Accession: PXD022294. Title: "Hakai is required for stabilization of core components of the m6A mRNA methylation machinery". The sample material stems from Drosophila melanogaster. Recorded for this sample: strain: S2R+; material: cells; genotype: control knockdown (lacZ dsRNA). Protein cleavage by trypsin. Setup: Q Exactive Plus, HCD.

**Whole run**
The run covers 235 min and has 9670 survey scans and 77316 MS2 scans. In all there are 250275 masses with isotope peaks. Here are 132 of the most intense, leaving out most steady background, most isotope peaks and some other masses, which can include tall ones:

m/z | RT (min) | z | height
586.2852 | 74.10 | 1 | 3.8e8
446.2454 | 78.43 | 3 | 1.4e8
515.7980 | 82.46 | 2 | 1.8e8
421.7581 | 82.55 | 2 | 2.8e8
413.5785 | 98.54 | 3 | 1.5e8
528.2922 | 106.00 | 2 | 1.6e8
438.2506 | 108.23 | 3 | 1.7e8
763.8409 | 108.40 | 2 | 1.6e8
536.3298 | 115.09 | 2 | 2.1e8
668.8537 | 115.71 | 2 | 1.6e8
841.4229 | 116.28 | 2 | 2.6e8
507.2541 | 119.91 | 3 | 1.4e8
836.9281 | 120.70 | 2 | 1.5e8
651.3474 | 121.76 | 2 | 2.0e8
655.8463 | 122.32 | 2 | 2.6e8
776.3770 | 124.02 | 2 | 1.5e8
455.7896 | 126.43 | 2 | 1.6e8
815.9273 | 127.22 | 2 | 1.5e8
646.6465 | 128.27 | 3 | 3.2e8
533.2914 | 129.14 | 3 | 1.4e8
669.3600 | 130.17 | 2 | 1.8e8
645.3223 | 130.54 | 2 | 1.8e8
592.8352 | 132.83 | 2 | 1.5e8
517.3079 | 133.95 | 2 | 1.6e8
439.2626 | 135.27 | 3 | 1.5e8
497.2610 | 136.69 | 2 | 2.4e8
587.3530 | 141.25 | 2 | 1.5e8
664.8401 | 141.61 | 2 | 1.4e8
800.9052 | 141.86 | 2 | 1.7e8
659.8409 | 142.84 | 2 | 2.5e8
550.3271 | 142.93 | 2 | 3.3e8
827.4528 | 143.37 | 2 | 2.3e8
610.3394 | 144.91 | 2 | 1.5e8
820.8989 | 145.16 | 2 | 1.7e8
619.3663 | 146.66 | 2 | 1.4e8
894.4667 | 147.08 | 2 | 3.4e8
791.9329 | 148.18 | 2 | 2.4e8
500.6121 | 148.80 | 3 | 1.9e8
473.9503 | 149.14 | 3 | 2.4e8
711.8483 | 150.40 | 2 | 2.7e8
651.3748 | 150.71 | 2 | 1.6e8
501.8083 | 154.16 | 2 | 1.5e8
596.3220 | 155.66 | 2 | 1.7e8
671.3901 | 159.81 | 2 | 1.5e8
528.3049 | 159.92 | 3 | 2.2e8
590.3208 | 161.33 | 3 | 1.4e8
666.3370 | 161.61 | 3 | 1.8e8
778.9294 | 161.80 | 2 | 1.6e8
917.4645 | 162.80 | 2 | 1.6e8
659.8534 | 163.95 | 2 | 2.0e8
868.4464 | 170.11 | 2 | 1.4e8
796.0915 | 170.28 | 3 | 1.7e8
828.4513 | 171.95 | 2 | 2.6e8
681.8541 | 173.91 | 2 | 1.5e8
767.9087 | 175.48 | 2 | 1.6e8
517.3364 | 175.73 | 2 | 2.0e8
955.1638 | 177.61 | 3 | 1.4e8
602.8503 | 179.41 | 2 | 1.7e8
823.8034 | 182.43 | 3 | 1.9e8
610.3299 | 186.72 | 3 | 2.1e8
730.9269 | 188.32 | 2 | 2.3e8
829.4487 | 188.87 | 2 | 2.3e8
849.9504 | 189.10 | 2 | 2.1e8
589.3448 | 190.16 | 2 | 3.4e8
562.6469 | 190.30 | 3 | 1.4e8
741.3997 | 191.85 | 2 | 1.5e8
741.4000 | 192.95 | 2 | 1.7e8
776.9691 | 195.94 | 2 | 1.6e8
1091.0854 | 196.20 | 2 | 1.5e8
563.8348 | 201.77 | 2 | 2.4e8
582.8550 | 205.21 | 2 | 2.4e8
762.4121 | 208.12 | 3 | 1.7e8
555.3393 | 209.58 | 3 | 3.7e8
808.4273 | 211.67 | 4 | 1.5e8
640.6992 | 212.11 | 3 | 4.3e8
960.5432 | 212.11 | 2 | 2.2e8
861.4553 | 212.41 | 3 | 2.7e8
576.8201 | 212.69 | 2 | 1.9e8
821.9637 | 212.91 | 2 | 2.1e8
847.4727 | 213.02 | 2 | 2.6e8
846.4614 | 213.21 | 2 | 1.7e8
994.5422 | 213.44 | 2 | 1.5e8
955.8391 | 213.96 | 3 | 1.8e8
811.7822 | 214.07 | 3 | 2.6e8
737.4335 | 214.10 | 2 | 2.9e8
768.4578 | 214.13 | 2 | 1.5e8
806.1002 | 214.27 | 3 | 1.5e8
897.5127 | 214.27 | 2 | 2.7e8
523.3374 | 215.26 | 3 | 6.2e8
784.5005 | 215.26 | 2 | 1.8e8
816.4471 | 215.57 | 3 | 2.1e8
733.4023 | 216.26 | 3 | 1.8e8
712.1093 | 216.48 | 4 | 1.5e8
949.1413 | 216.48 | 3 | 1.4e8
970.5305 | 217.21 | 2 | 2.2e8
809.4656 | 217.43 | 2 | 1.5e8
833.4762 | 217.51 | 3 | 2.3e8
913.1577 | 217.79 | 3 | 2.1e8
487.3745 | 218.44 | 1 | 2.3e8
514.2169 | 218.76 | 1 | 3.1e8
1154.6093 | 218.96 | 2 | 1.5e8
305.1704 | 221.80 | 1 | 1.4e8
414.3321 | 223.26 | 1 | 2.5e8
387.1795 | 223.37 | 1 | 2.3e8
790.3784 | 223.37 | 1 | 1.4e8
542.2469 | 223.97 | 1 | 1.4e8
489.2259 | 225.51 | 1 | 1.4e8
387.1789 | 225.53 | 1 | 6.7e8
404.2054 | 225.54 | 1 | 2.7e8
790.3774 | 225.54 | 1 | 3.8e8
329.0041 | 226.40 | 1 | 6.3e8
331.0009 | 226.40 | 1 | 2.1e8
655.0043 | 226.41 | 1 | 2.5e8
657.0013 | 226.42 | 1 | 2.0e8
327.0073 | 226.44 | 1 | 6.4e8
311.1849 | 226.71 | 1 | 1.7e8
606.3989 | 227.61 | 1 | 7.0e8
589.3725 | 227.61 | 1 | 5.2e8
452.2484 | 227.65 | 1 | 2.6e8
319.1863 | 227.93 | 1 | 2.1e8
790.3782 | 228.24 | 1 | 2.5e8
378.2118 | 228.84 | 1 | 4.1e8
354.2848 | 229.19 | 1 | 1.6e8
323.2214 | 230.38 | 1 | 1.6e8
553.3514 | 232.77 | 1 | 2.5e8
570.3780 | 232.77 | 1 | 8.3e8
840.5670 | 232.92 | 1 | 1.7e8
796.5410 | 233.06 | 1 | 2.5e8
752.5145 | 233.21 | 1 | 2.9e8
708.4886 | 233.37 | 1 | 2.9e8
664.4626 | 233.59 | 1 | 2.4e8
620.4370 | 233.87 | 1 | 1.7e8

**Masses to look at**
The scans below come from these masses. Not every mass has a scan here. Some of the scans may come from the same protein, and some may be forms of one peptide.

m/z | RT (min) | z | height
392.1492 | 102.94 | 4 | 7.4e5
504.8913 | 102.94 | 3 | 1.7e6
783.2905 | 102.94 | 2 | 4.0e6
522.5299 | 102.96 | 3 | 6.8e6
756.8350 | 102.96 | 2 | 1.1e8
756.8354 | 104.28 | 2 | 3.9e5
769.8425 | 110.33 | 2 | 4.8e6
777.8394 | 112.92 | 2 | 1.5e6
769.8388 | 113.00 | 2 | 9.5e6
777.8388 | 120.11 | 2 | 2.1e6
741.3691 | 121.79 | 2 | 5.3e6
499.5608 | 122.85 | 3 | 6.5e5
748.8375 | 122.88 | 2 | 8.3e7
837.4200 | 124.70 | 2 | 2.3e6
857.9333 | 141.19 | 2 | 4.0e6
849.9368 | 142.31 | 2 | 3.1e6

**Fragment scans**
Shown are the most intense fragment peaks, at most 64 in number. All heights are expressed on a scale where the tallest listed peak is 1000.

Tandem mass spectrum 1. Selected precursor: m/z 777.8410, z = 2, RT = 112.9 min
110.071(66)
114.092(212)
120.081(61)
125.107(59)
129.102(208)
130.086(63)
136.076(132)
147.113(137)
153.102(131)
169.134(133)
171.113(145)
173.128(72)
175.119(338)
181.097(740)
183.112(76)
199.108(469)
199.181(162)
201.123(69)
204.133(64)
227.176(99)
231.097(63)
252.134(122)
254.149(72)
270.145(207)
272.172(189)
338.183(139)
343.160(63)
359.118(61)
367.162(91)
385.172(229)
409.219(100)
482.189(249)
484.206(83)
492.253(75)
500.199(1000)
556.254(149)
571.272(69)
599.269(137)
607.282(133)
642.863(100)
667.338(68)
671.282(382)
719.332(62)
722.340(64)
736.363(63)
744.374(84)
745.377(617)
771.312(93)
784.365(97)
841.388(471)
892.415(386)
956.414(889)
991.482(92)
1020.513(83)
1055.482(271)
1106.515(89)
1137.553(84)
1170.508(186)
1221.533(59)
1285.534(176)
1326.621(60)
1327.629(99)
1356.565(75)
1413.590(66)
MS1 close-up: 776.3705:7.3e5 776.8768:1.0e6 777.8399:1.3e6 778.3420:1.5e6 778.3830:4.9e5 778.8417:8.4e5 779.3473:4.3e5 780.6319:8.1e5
Annotation: 175.119 is y(1) +R, 338.183 is y(2) +Y, 409.219 is y(3) +A, 556.254 is y(4) +M(+15.99), 671.282 is y(5) +D, 784.365 is y(6) +I, 841.388 is y(7) +G, 956.414 is y(8) +D, 1055.482 is y(9) +V, 1170.508 is y(10) +D, 1285.534 is y(11) +D, 1356.565 is y(12) +A, 1413.590 is y(13) +G, 199.108 is b(2) +(+42.01)-VG, 270.145 is b(3) +A, 385.172 is b(4) +D, 500.199 is b(5) +D, 599.269 is b(6) +V, 771.312 is b(8) +DG, 492.253 is y(4)-CH4SO, 607.282 is y(5)-CH4SO, 892.415 is y(8)-CH4SO, 991.482 is y(9)-CH4SO, 1106.515 is y(10)-CH4SO, 1221.533 is y(11)-CH4SO, 181.097 is b(2)-H2O, 252.134 is b(3)-H2O, 367.162 is b(4)-H2O, 482.189 is b(5)-H2O, 114.092 is a(1), 171.113 is a(2), 571.272 is a(6), 359.118 is internal GADD, 136.076 is Imm-Y
Assignment: (+42.01)-VGADDVDGIDM(+15.99)AYR
Estimated confidence: 85%
From: Alanine--tRNA ligase, cytoplasmic (AlaRS, Q9VLM8)

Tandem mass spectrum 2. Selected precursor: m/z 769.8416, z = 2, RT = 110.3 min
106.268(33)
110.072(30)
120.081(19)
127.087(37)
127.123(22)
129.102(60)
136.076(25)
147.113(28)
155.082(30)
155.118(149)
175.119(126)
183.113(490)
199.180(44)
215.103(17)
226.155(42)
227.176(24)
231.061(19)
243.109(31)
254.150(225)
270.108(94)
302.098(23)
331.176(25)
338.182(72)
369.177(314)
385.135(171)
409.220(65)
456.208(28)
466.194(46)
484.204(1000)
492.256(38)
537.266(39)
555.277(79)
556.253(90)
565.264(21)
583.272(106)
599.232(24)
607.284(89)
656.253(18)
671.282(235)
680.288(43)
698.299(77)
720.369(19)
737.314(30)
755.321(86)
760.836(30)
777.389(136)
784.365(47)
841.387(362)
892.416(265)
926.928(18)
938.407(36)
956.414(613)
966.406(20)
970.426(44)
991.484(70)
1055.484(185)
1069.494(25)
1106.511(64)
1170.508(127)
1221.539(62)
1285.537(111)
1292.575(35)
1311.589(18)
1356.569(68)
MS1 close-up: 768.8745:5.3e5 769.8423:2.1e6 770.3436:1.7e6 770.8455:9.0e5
Compared with scan 1, this peptide measures about 16.00 Da lighter. The peaks in common include scan 1's y(5), y(6), y(7), y(8), y(9), y(10), y(11) and y(12). Moved by the same mass: scan 1's b(2) to 183.113, b(3) to 254.150, b(4) to 369.177, b(5) to 484.204, b(6) to 583.272.
Annotation: 175.119 is y(1) +R, 338.182 is y(2) +Y, 409.220 is y(3) +A, 556.253 is y(4) +M(+15.99), 671.282 is y(5) +D, 784.365 is y(6) +I, 841.387 is y(7) +G, 956.414 is y(8) +D, 1055.484 is y(9) +V, 1170.508 is y(10) +D, 1285.537 is y(11) +D, 1356.569 is y(12) +A, 183.113 is b(2) +(+26.02)-VG, 254.150 is b(3) +A, 369.177 is b(4) +D, 484.204 is b(5) +D, 583.272 is b(6) +V, 698.299 is b(7) +D, 755.321 is b(8) +G, 492.256 is y(4)-CH4SO, 607.284 is y(5)-CH4SO, 720.369 is y(6)-CH4SO, 777.389 is y(7)-CH4SO, 892.416 is y(8)-CH4SO, 938.407 is y(8)-H2O, 991.484 is y(9)-CH4SO, 1106.511 is y(10)-CH4SO, 1221.539 is y(11)-CH4SO, 1292.575 is y(12)-CH4SO, 466.194 is b(5)-H2O, 565.264 is b(6)-H2O, 680.288 is b(7)-H2O, 737.314 is b(8)-H2O, 155.118 is a(2), 226.155 is a(3), 456.208 is a(5), 555.277 is a(6), 760.836 is parent-H2O++, 215.103 is internal DV, 231.061 is internal DD, 302.098 is internal ADD, 136.076 is Imm-Y
Assignment: (+26.02)-VGADDVDGIDM(+15.99)AYR
Estimated confidence: 85%
From: Alanine--tRNA ligase, cytoplasmic (AlaRS, Q9VLM8)

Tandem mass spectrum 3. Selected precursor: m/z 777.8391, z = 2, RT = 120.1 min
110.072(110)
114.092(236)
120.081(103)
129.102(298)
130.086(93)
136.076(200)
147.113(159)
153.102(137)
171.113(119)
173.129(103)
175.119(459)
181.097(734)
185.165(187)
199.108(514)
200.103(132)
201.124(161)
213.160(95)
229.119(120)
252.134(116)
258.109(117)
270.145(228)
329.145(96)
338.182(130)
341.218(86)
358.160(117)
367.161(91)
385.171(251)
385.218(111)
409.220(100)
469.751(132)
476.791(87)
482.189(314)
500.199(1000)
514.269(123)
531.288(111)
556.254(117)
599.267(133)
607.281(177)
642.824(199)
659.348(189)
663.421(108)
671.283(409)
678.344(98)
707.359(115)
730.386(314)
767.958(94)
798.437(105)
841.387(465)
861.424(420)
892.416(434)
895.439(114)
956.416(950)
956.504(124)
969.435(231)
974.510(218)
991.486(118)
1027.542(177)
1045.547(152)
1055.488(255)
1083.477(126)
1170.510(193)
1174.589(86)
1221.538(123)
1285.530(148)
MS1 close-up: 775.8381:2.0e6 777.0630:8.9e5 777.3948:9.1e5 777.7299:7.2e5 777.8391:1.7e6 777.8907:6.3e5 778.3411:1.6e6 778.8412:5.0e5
Same precursor as scan 1, but 7 min later. Recurring here: that scan's y(3), y(4), y(5), y(7), y(8), y(9), y(10) and y(11).
Annotation: 175.119 is y(1) +R, 338.182 is y(2) +Y, 409.220 is y(3) +A, 556.254 is y(4) +M(+15.99), 671.283 is y(5) +D, 841.387 is y(7) +GI, 956.416 is y(8) +D, 1055.488 is y(9) +V, 1170.510 is y(10) +D, 1285.530 is y(11) +D, 199.108 is b(2) +(+42.01)-VG, 270.145 is b(3) +A, 385.171 is b(4) +D, 500.199 is b(5) +D, 599.267 is b(6) +V, 607.281 is y(5)-CH4SO, 892.416 is y(8)-CH4SO, 991.486 is y(9)-CH4SO, 1221.538 is y(11)-CH4SO, 181.097 is b(2)-H2O, 252.134 is b(3)-H2O, 367.161 is b(4)-H2O, 482.189 is b(5)-H2O, 114.092 is a(1), 171.113 is a(2), 201.124 is internal ID-CO, 229.119 is internal ID, 136.076 is Imm-Y
Assignment: (+42.01)-VGADDVDGIDM(+15.99)AYR
Estimated confidence: 80%
From: Alanine--tRNA ligase, cytoplasmic (AlaRS, Q9VLM8), if the peptide is right

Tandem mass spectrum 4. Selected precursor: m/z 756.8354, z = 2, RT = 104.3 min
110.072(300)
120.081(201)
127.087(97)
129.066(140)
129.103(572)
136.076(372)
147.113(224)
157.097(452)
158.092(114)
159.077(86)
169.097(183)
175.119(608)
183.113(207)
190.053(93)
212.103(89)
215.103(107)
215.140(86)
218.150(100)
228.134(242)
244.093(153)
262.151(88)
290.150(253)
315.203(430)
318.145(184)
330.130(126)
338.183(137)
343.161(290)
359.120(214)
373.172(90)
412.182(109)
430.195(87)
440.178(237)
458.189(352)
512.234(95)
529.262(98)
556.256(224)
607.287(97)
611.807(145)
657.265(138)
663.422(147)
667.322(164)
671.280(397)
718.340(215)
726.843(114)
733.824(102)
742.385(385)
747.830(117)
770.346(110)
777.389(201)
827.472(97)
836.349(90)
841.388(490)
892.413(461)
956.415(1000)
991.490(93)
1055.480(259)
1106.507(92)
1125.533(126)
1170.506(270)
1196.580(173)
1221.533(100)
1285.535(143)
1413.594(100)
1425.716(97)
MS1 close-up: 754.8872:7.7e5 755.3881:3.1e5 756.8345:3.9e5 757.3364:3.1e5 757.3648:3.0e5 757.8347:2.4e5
Relative to scan 2, the neutral mass is about 26.01 Da lighter. The peaks in common include scan 2's y(2), y(4), y(5), y(7), y(8), y(9), y(10) and y(11). Moved by the same mass: that scan's b(2) to 157.097, b(3) to 228.134, b(4) to 343.161, b(5) to 458.189.
Annotation: 175.119 is y(1) +R, 338.183 is y(2) +Y, 556.256 is y(4) +M(+15.99)A, 671.280 is y(5) +D, 841.388 is y(7) +GI, 956.415 is y(8) +D, 1055.480 is y(9) +V, 1170.506 is y(10) +D, 1285.535 is y(11) +D, 1413.594 is y(13) +GA, 157.097 is b(2) +VG, 228.134 is b(3) +A, 343.161 is b(4) +D, 458.189 is b(5) +D, 158.092 is y(1)-NH3, 607.287 is y(5)-CH4SO, 777.389 is y(7)-CH4SO, 892.413 is y(8)-CH4SO, 991.490 is y(9)-CH4SO, 1106.507 is y(10)-CH4SO, 1221.533 is y(11)-CH4SO, 440.178 is b(5)-H2O, 129.103 is a(2), 430.195 is a(5), 747.830 is parent-H2O++, 129.066 is internal GA, 215.103 is internal DV, 244.093 is internal GAD, 330.130 is internal DDV, 359.120 is internal GADD, 136.076 is Imm-Y
Assignment: VGADDVDGIDM(+15.99)AYR
Estimated confidence: 99%
From: Alanine--tRNA ligase, cytoplasmic (AlaRS, Q9VLM8)

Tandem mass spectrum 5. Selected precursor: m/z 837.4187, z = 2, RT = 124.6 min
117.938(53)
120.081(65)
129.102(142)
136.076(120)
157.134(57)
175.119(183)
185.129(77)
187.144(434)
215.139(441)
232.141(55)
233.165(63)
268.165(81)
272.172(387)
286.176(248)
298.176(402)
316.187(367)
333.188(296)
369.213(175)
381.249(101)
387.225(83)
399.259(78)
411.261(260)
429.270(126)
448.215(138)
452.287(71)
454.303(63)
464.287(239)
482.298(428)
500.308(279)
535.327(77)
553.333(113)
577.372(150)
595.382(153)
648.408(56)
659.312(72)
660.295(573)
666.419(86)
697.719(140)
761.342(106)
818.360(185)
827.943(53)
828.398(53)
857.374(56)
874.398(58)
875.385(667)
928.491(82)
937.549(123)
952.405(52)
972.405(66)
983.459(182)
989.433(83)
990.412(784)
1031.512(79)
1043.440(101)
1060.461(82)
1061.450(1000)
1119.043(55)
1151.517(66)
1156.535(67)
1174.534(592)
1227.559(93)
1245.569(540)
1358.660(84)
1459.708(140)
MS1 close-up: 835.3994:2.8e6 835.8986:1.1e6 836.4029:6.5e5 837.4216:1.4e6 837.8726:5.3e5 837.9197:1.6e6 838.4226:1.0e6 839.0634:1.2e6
Annotation: 175.119 is y(1) +R, 232.141 is y(2) +G, 333.188 is y(3) +T, 448.215 is y(4) +N(+0.98), 660.295 is y(6) +PD, 761.342 is y(7) +T, 818.360 is y(8) +G, 875.385 is y(9) +G, 990.412 is y(10) +D, 1061.450 is y(11) +A, 1174.534 is y(12) +L, 1245.569 is y(13) +A, 1358.660 is y(14) +I, 1459.708 is y(15) +T, 215.139 is b(2) +TI, 316.187 is b(3) +T, 429.270 is b(4) +I, 500.308 is b(5) +A, 857.374 is y(9)-H2O, 972.405 is y(10)-H2O, 1043.440 is y(11)-H2O, 1227.559 is y(13)-H2O, 298.176 is b(3)-H2O, 411.261 is b(4)-H2O, 482.298 is b(5)-H2O, 595.382 is b(6)-H2O, 666.419 is b(7)-H2O, 187.144 is a(2), 157.134 is internal IA-CO, 185.129 is internal IA, 268.165 is internal TIA-H2O, 286.176 is internal TIA, 399.259 is internal ITIA
Assignment: TITIALADGGTPDN(+0.98)TGR
Estimated confidence: 99%
From: Alanine--tRNA ligase, cytoplasmic (AlaRS, Q9VLM8)

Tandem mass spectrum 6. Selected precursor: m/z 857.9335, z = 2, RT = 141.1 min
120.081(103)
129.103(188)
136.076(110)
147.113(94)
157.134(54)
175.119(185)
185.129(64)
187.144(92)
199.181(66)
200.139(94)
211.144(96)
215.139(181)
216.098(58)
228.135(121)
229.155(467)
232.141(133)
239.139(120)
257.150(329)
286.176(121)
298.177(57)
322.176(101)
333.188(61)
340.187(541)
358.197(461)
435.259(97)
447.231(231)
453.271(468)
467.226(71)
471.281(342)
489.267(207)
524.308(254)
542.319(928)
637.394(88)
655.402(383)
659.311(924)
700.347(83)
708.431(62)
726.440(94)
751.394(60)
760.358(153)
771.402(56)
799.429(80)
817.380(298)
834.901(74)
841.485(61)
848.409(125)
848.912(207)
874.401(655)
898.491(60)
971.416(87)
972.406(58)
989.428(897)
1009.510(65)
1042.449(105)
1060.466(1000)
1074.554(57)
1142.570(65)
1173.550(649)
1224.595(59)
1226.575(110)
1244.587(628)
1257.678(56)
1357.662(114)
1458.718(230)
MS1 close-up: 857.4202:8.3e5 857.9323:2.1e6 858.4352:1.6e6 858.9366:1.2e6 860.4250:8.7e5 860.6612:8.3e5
Compared with scan 5, the neutral mass is about 41.03 Da heavier. The peaks in common include scan 5's y(1), y(2) and y(3).
Annotation: 175.119 is y(1) +R, 232.141 is y(2) +G, 333.188 is y(3) +T, 447.231 is y(4) +N, 659.311 is y(6) +PD, 760.358 is y(7) +T, 817.380 is y(8) +G, 874.401 is y(9) +G, 989.428 is y(10) +D, 1060.466 is y(11) +A, 1173.550 is y(12) +L, 1244.587 is y(13) +A, 1357.662 is y(14) +I, 1458.718 is y(15) +T, 257.150 is b(2) +(+42.01)-TI, 358.197 is b(3) +T, 471.281 is b(4) +I, 542.319 is b(5) +A, 655.402 is b(6) +L, 726.440 is b(7) +A, 898.491 is b(9) +DG, 971.416 is y(10)-H2O, 972.406 is y(10)-NH3, 1042.449 is y(11)-H2O, 1226.575 is y(13)-H2O, 239.139 is b(2)-H2O, 340.187 is b(3)-H2O, 453.271 is b(4)-H2O, 524.308 is b(5)-H2O, 637.394 is b(6)-H2O, 708.431 is b(7)-H2O, 229.155 is a(2), 157.134 is internal IA-CO, 185.129 is internal IA, 187.144 is internal IT-CO, 215.139 is internal IT, 216.098 is internal NT, 286.176 is internal TIA
Assignment: (+42.01)-TITIALADGGTPDNTGR
Estimated confidence: 85%
From: Alanine--tRNA ligase, cytoplasmic (AlaRS, Q9VLM8)

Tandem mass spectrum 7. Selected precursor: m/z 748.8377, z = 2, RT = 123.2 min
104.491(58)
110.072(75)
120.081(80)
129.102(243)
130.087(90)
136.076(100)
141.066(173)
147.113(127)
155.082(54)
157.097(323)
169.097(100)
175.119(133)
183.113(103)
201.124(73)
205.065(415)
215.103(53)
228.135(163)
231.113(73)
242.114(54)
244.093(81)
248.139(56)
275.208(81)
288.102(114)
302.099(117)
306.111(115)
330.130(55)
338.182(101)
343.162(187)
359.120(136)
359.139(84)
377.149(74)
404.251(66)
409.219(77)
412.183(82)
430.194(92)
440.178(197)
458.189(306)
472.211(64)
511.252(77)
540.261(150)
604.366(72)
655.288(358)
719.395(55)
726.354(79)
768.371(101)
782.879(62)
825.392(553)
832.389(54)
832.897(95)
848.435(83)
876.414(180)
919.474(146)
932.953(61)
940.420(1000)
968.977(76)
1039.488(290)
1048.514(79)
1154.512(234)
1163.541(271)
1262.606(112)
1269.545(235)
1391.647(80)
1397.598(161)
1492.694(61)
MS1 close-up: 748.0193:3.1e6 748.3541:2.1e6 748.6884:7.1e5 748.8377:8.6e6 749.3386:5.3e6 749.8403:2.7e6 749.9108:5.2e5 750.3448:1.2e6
Relative to scan 4, this peptide measures about 16.00 Da lighter. Shared peaks include that scan's b(2), b(3), b(4), b(5), y(1) and y(2). Moved by the same mass: that scan's y(4) to 540.261, y(5) to 655.288, y(7) to 825.392, y(8) to 940.420, y(9) to 1039.488.
Annotation: 175.119 is y(1) +R, 338.182 is y(2) +Y, 409.219 is y(3) +A, 540.261 is y(4) +M, 655.288 is y(5) +D, 768.371 is y(6) +I, 825.392 is y(7) +G, 940.420 is y(8) +D, 1039.488 is y(9) +V, 1154.512 is y(10) +D, 1269.545 is y(11) +D, 1397.598 is y(13) +GA, 157.097 is b(2) +VG, 228.135 is b(3) +A, 343.162 is b(4) +D, 458.189 is b(5) +D, 440.178 is b(5)-H2O, 129.102 is a(2), 430.194 is a(5), 215.103 is internal DV, 244.093 is internal GAD, 302.099 is internal ADD, 330.130 is internal DDV, 359.120 is internal GADD, 136.076 is Imm-Y
Assignment: VGADDVDGIDMAYR
Estimated confidence: 99%
From: Alanine--tRNA ligase, cytoplasmic (AlaRS, Q9VLM8)

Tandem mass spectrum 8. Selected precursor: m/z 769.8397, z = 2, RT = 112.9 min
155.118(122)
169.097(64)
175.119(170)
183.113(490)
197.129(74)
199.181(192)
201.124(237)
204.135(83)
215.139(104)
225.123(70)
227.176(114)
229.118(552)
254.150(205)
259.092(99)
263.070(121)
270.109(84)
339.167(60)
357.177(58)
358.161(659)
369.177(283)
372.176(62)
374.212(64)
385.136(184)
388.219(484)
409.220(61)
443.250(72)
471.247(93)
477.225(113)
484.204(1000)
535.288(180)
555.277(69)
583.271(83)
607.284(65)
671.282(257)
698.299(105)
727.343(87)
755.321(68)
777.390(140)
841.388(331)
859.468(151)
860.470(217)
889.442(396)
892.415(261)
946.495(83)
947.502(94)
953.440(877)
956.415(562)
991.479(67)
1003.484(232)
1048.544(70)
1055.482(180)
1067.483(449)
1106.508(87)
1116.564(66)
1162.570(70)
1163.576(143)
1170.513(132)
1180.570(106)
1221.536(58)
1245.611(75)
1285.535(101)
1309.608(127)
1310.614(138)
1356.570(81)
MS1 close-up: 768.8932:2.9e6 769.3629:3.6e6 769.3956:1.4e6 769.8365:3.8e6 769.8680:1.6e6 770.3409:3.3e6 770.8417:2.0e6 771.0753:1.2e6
The same precursor as scan 2, but 3 min later. Shared peaks include scan 2's y(3), y(5), y(7), y(8), y(9), y(10), y(11) and y(12).
Annotation: 175.119 is y(1) +R, 409.220 is y(3) +AY, 671.282 is y(5) +DM(+15.99), 841.388 is y(7) +GI, 956.415 is y(8) +D, 1055.482 is y(9) +V, 1170.513 is y(10) +D, 1285.535 is y(11) +D, 1356.570 is y(12) +A, 183.113 is b(2) +(+26.02)-VG, 254.150 is b(3) +A, 369.177 is b(4) +D, 484.204 is b(5) +D, 583.271 is b(6) +V, 698.299 is b(7) +D, 755.321 is b(8) +G, 607.284 is y(5)-CH4SO, 777.390 is y(7)-CH4SO, 892.415 is y(8)-CH4SO, 991.479 is y(9)-CH4SO, 1106.508 is y(10)-CH4SO, 1221.536 is y(11)-CH4SO, 155.118 is a(2), 555.277 is a(6)
Assignment: (+26.02)-VGADDVDGIDM(+15.99)AYR
Estimated confidence: 90%
From: Alanine--tRNA ligase, cytoplasmic (AlaRS, Q9VLM8)

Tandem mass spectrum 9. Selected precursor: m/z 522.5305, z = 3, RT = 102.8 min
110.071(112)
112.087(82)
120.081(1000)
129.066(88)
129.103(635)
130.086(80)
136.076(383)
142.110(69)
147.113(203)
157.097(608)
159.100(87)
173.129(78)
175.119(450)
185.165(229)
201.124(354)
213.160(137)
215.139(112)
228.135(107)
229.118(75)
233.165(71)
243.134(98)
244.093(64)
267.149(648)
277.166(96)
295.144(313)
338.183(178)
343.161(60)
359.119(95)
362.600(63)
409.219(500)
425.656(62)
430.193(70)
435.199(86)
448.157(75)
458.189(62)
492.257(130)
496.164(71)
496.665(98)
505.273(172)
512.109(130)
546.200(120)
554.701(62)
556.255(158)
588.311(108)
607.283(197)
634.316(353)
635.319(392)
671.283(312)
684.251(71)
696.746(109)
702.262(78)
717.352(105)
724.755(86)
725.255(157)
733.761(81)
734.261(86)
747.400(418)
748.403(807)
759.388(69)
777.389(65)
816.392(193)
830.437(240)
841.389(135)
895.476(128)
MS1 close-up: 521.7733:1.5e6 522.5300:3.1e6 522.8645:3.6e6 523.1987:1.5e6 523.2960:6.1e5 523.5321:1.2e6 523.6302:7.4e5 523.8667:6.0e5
Compared with scan 4, the neutral mass is about 52.91 Da heavier. Recurring here: scan 4's b(3), b(4), b(5), y(1), y(2), y(4), y(5) and y(7).
Annotation: 175.119 is y(1) +R, 338.183 is y(2) +Y, 409.219 is y(3) +A, 556.255 is y(4) +M(+15.99), 671.283 is y(5) +D, 841.389 is y(7) +GI, 554.701 is y(9)++ +VD(+52.91), 733.761 is y(13)++, 157.097 is b(2) +VG, 228.135 is b(3) +A, 343.161 is b(4) +D, 458.189 is b(5) +D, 492.257 is y(4)-CH4SO, 607.283 is y(5)-CH4SO, 777.389 is y(7)-CH4SO, 496.164 is y(8)-H2O++, 724.755 is y(13)-H2O++, 129.103 is a(2), 430.193 is a(5), 244.093 is internal GAD, 359.119 is internal GADD, 112.087 is Imm-R-NH3, 136.076 is Imm-Y, 734.261 is y(13)++ isotope
Assignment: VGADDVDGIDM(+15.99)AYR, carrying an iron(III) ion in place of three protons (+52.911 Da) at an undetermined site
Estimated confidence: 90%
From: Alanine--tRNA ligase, cytoplasmic (AlaRS, Q9VLM8)

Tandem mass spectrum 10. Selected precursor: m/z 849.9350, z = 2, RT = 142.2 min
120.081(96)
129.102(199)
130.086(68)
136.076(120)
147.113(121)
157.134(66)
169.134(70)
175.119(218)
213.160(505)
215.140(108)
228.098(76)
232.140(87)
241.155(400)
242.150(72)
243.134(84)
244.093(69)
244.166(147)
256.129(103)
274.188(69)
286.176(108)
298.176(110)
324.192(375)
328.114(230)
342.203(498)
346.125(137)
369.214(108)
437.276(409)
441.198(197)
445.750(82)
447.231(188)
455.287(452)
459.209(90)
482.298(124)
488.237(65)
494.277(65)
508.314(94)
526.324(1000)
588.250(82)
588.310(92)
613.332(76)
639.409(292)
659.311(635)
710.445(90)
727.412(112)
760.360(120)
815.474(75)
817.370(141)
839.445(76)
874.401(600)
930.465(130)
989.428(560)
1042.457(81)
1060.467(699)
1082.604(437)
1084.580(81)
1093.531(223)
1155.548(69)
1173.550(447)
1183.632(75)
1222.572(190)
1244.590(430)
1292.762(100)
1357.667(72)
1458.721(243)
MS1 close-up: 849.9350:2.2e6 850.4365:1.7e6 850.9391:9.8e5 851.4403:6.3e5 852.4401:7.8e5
Relative to scan 6, the neutral mass is about 16.00 Da lighter. Recurring here: scan 6's y(7), y(9), y(10), y(11), y(12), y(13), y(14) and y(15). Moved by the same mass: that scan's b(2) to 241.155, b(3) to 342.203, b(4) to 455.287, b(5) to 526.324, b(6) to 639.409.
Annotation: 175.119 is y(1) +R, 232.140 is y(2) +G, 447.231 is y(4) +NT, 659.311 is y(6) +PD, 760.360 is y(7) +T, 874.401 is y(9) +GG, 989.428 is y(10) +D, 1060.467 is y(11) +A, 1173.550 is y(12) +L, 1244.590 is y(13) +A, 1357.667 is y(14) +I, 1458.721 is y(15) +T, 241.155 is b(2) +(+26.02)-TI, 342.203 is b(3) +T, 455.287 is b(4) +I, 526.324 is b(5) +A, 639.409 is b(6) +L, 710.445 is b(7) +A, 1042.457 is y(11)-H2O, 1155.548 is y(12)-H2O, 324.192 is b(3)-H2O, 437.276 is b(4)-H2O, 508.314 is b(5)-H2O, 213.160 is a(2), 215.140 is internal IT, 244.093 is internal ADG, 256.129 is internal GTP, 286.176 is internal TIA
Assignment: (+26.02)-TITIALADGGTPDNTGR
Estimated confidence: 85%
From: Alanine--tRNA ligase, cytoplasmic (AlaRS, Q9VLM8)

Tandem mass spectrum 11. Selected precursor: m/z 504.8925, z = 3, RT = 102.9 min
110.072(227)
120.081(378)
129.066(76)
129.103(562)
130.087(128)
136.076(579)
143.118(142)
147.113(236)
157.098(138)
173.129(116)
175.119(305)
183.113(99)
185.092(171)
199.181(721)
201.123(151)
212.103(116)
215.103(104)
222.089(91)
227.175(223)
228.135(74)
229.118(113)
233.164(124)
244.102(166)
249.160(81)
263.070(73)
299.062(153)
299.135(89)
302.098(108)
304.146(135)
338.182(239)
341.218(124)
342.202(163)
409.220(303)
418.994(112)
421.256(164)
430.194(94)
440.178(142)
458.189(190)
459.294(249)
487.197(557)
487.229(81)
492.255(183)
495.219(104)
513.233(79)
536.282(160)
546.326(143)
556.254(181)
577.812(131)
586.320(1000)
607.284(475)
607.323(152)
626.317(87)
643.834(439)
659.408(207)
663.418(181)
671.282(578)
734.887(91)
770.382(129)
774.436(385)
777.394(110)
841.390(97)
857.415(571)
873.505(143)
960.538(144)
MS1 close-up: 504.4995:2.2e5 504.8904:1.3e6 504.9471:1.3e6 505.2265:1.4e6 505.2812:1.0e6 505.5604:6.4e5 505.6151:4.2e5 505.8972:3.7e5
Same neutral mass as scan 4, at another charge. The peaks in common include that scan's b(2), b(3), b(5), y(1), y(2), y(4), y(5) and y(7).
Annotation: 175.119 is y(1) +R, 338.182 is y(2) +Y, 409.220 is y(3) +A, 556.254 is y(4) +M(+15.99), 671.282 is y(5) +D, 841.390 is y(7) +GI, 157.098 is b(2) +VG, 228.135 is b(3) +A, 458.189 is b(5) +DD, 492.255 is y(4)-CH4SO, 607.284 is y(5)-CH4SO, 777.394 is y(7)-CH4SO, 440.178 is b(5)-H2O, 129.103 is a(2), 430.194 is a(5), 302.098 is internal ADD, 136.076 is Imm-Y
Assignment: VGADDVDGIDM(+15.99)AYR
Estimated confidence: 99%
From: Alanine--tRNA ligase, cytoplasmic (AlaRS, Q9VLM8)
Another precursor seems to contribute: LLDPNSVDLSPSKK (3+), giving 147.113 is y(1), 227.175 is b(2), 342.202 is b(3), 459.294 is y(4), 546.326 is y(5), 659.408 is y(6), 774.436 is y(7), 873.505 is y(8), 960.538 is y(9)

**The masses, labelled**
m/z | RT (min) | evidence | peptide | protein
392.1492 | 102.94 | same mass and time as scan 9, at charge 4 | VGADDVDGIDM(+15.99)AYR, carrying an iron(III) ion in place of three protons (+52.911 Da) at an undetermined site | AlaRS
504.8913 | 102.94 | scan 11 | VGADDVDGIDM(+15.99)AYR | AlaRS
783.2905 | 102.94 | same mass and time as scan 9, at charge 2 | VGADDVDGIDM(+15.99)AYR, carrying an iron(III) ion in place of three protons (+52.911 Da) at an undetermined site | AlaRS
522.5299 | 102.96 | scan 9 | VGADDVDGIDM(+15.99)AYR with an iron(III) ion in place of three protons (+52.911 Da) (unlocalised) | AlaRS
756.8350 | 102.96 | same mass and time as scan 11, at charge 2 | VGADDVDGIDM(+15.99)AYR | AlaRS
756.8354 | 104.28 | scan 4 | VGADDVDGIDM(+15.99)AYR | AlaRS
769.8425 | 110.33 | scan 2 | (+26.02)-VGADDVDGIDM(+15.99)AYR | AlaRS
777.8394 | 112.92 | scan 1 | (+42.01)-VGADDVDGIDM(+15.99)AYR | AlaRS
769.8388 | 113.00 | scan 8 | (+26.02)-VGADDVDGIDM(+15.99)AYR | AlaRS
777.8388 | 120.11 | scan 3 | (+42.01)-VGADDVDGIDM(+15.99)AYR (uncertain) | AlaRS, if the peptide is right
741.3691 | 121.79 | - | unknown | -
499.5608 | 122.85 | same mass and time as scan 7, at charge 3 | VGADDVDGIDMAYR | AlaRS
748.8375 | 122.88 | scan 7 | VGADDVDGIDMAYR | AlaRS
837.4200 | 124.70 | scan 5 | TITIALADGGTPDN(+0.98)TGR | AlaRS
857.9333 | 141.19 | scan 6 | (+42.01)-TITIALADGGTPDNTGR | AlaRS
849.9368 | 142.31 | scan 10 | (+26.02)-TITIALADGGTPDNTGR | AlaRS

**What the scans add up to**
- Scans 1, 2, 4, 5, 6, 7, 8, 9, 10 and 11: 2 peptides of Alanine--tRNA ligase, cytoplasmic (AlaRS, Q9VLM8). These scans cover residues 282-295 and 303-319 of its 966 residues. Scan 3 may belong here too.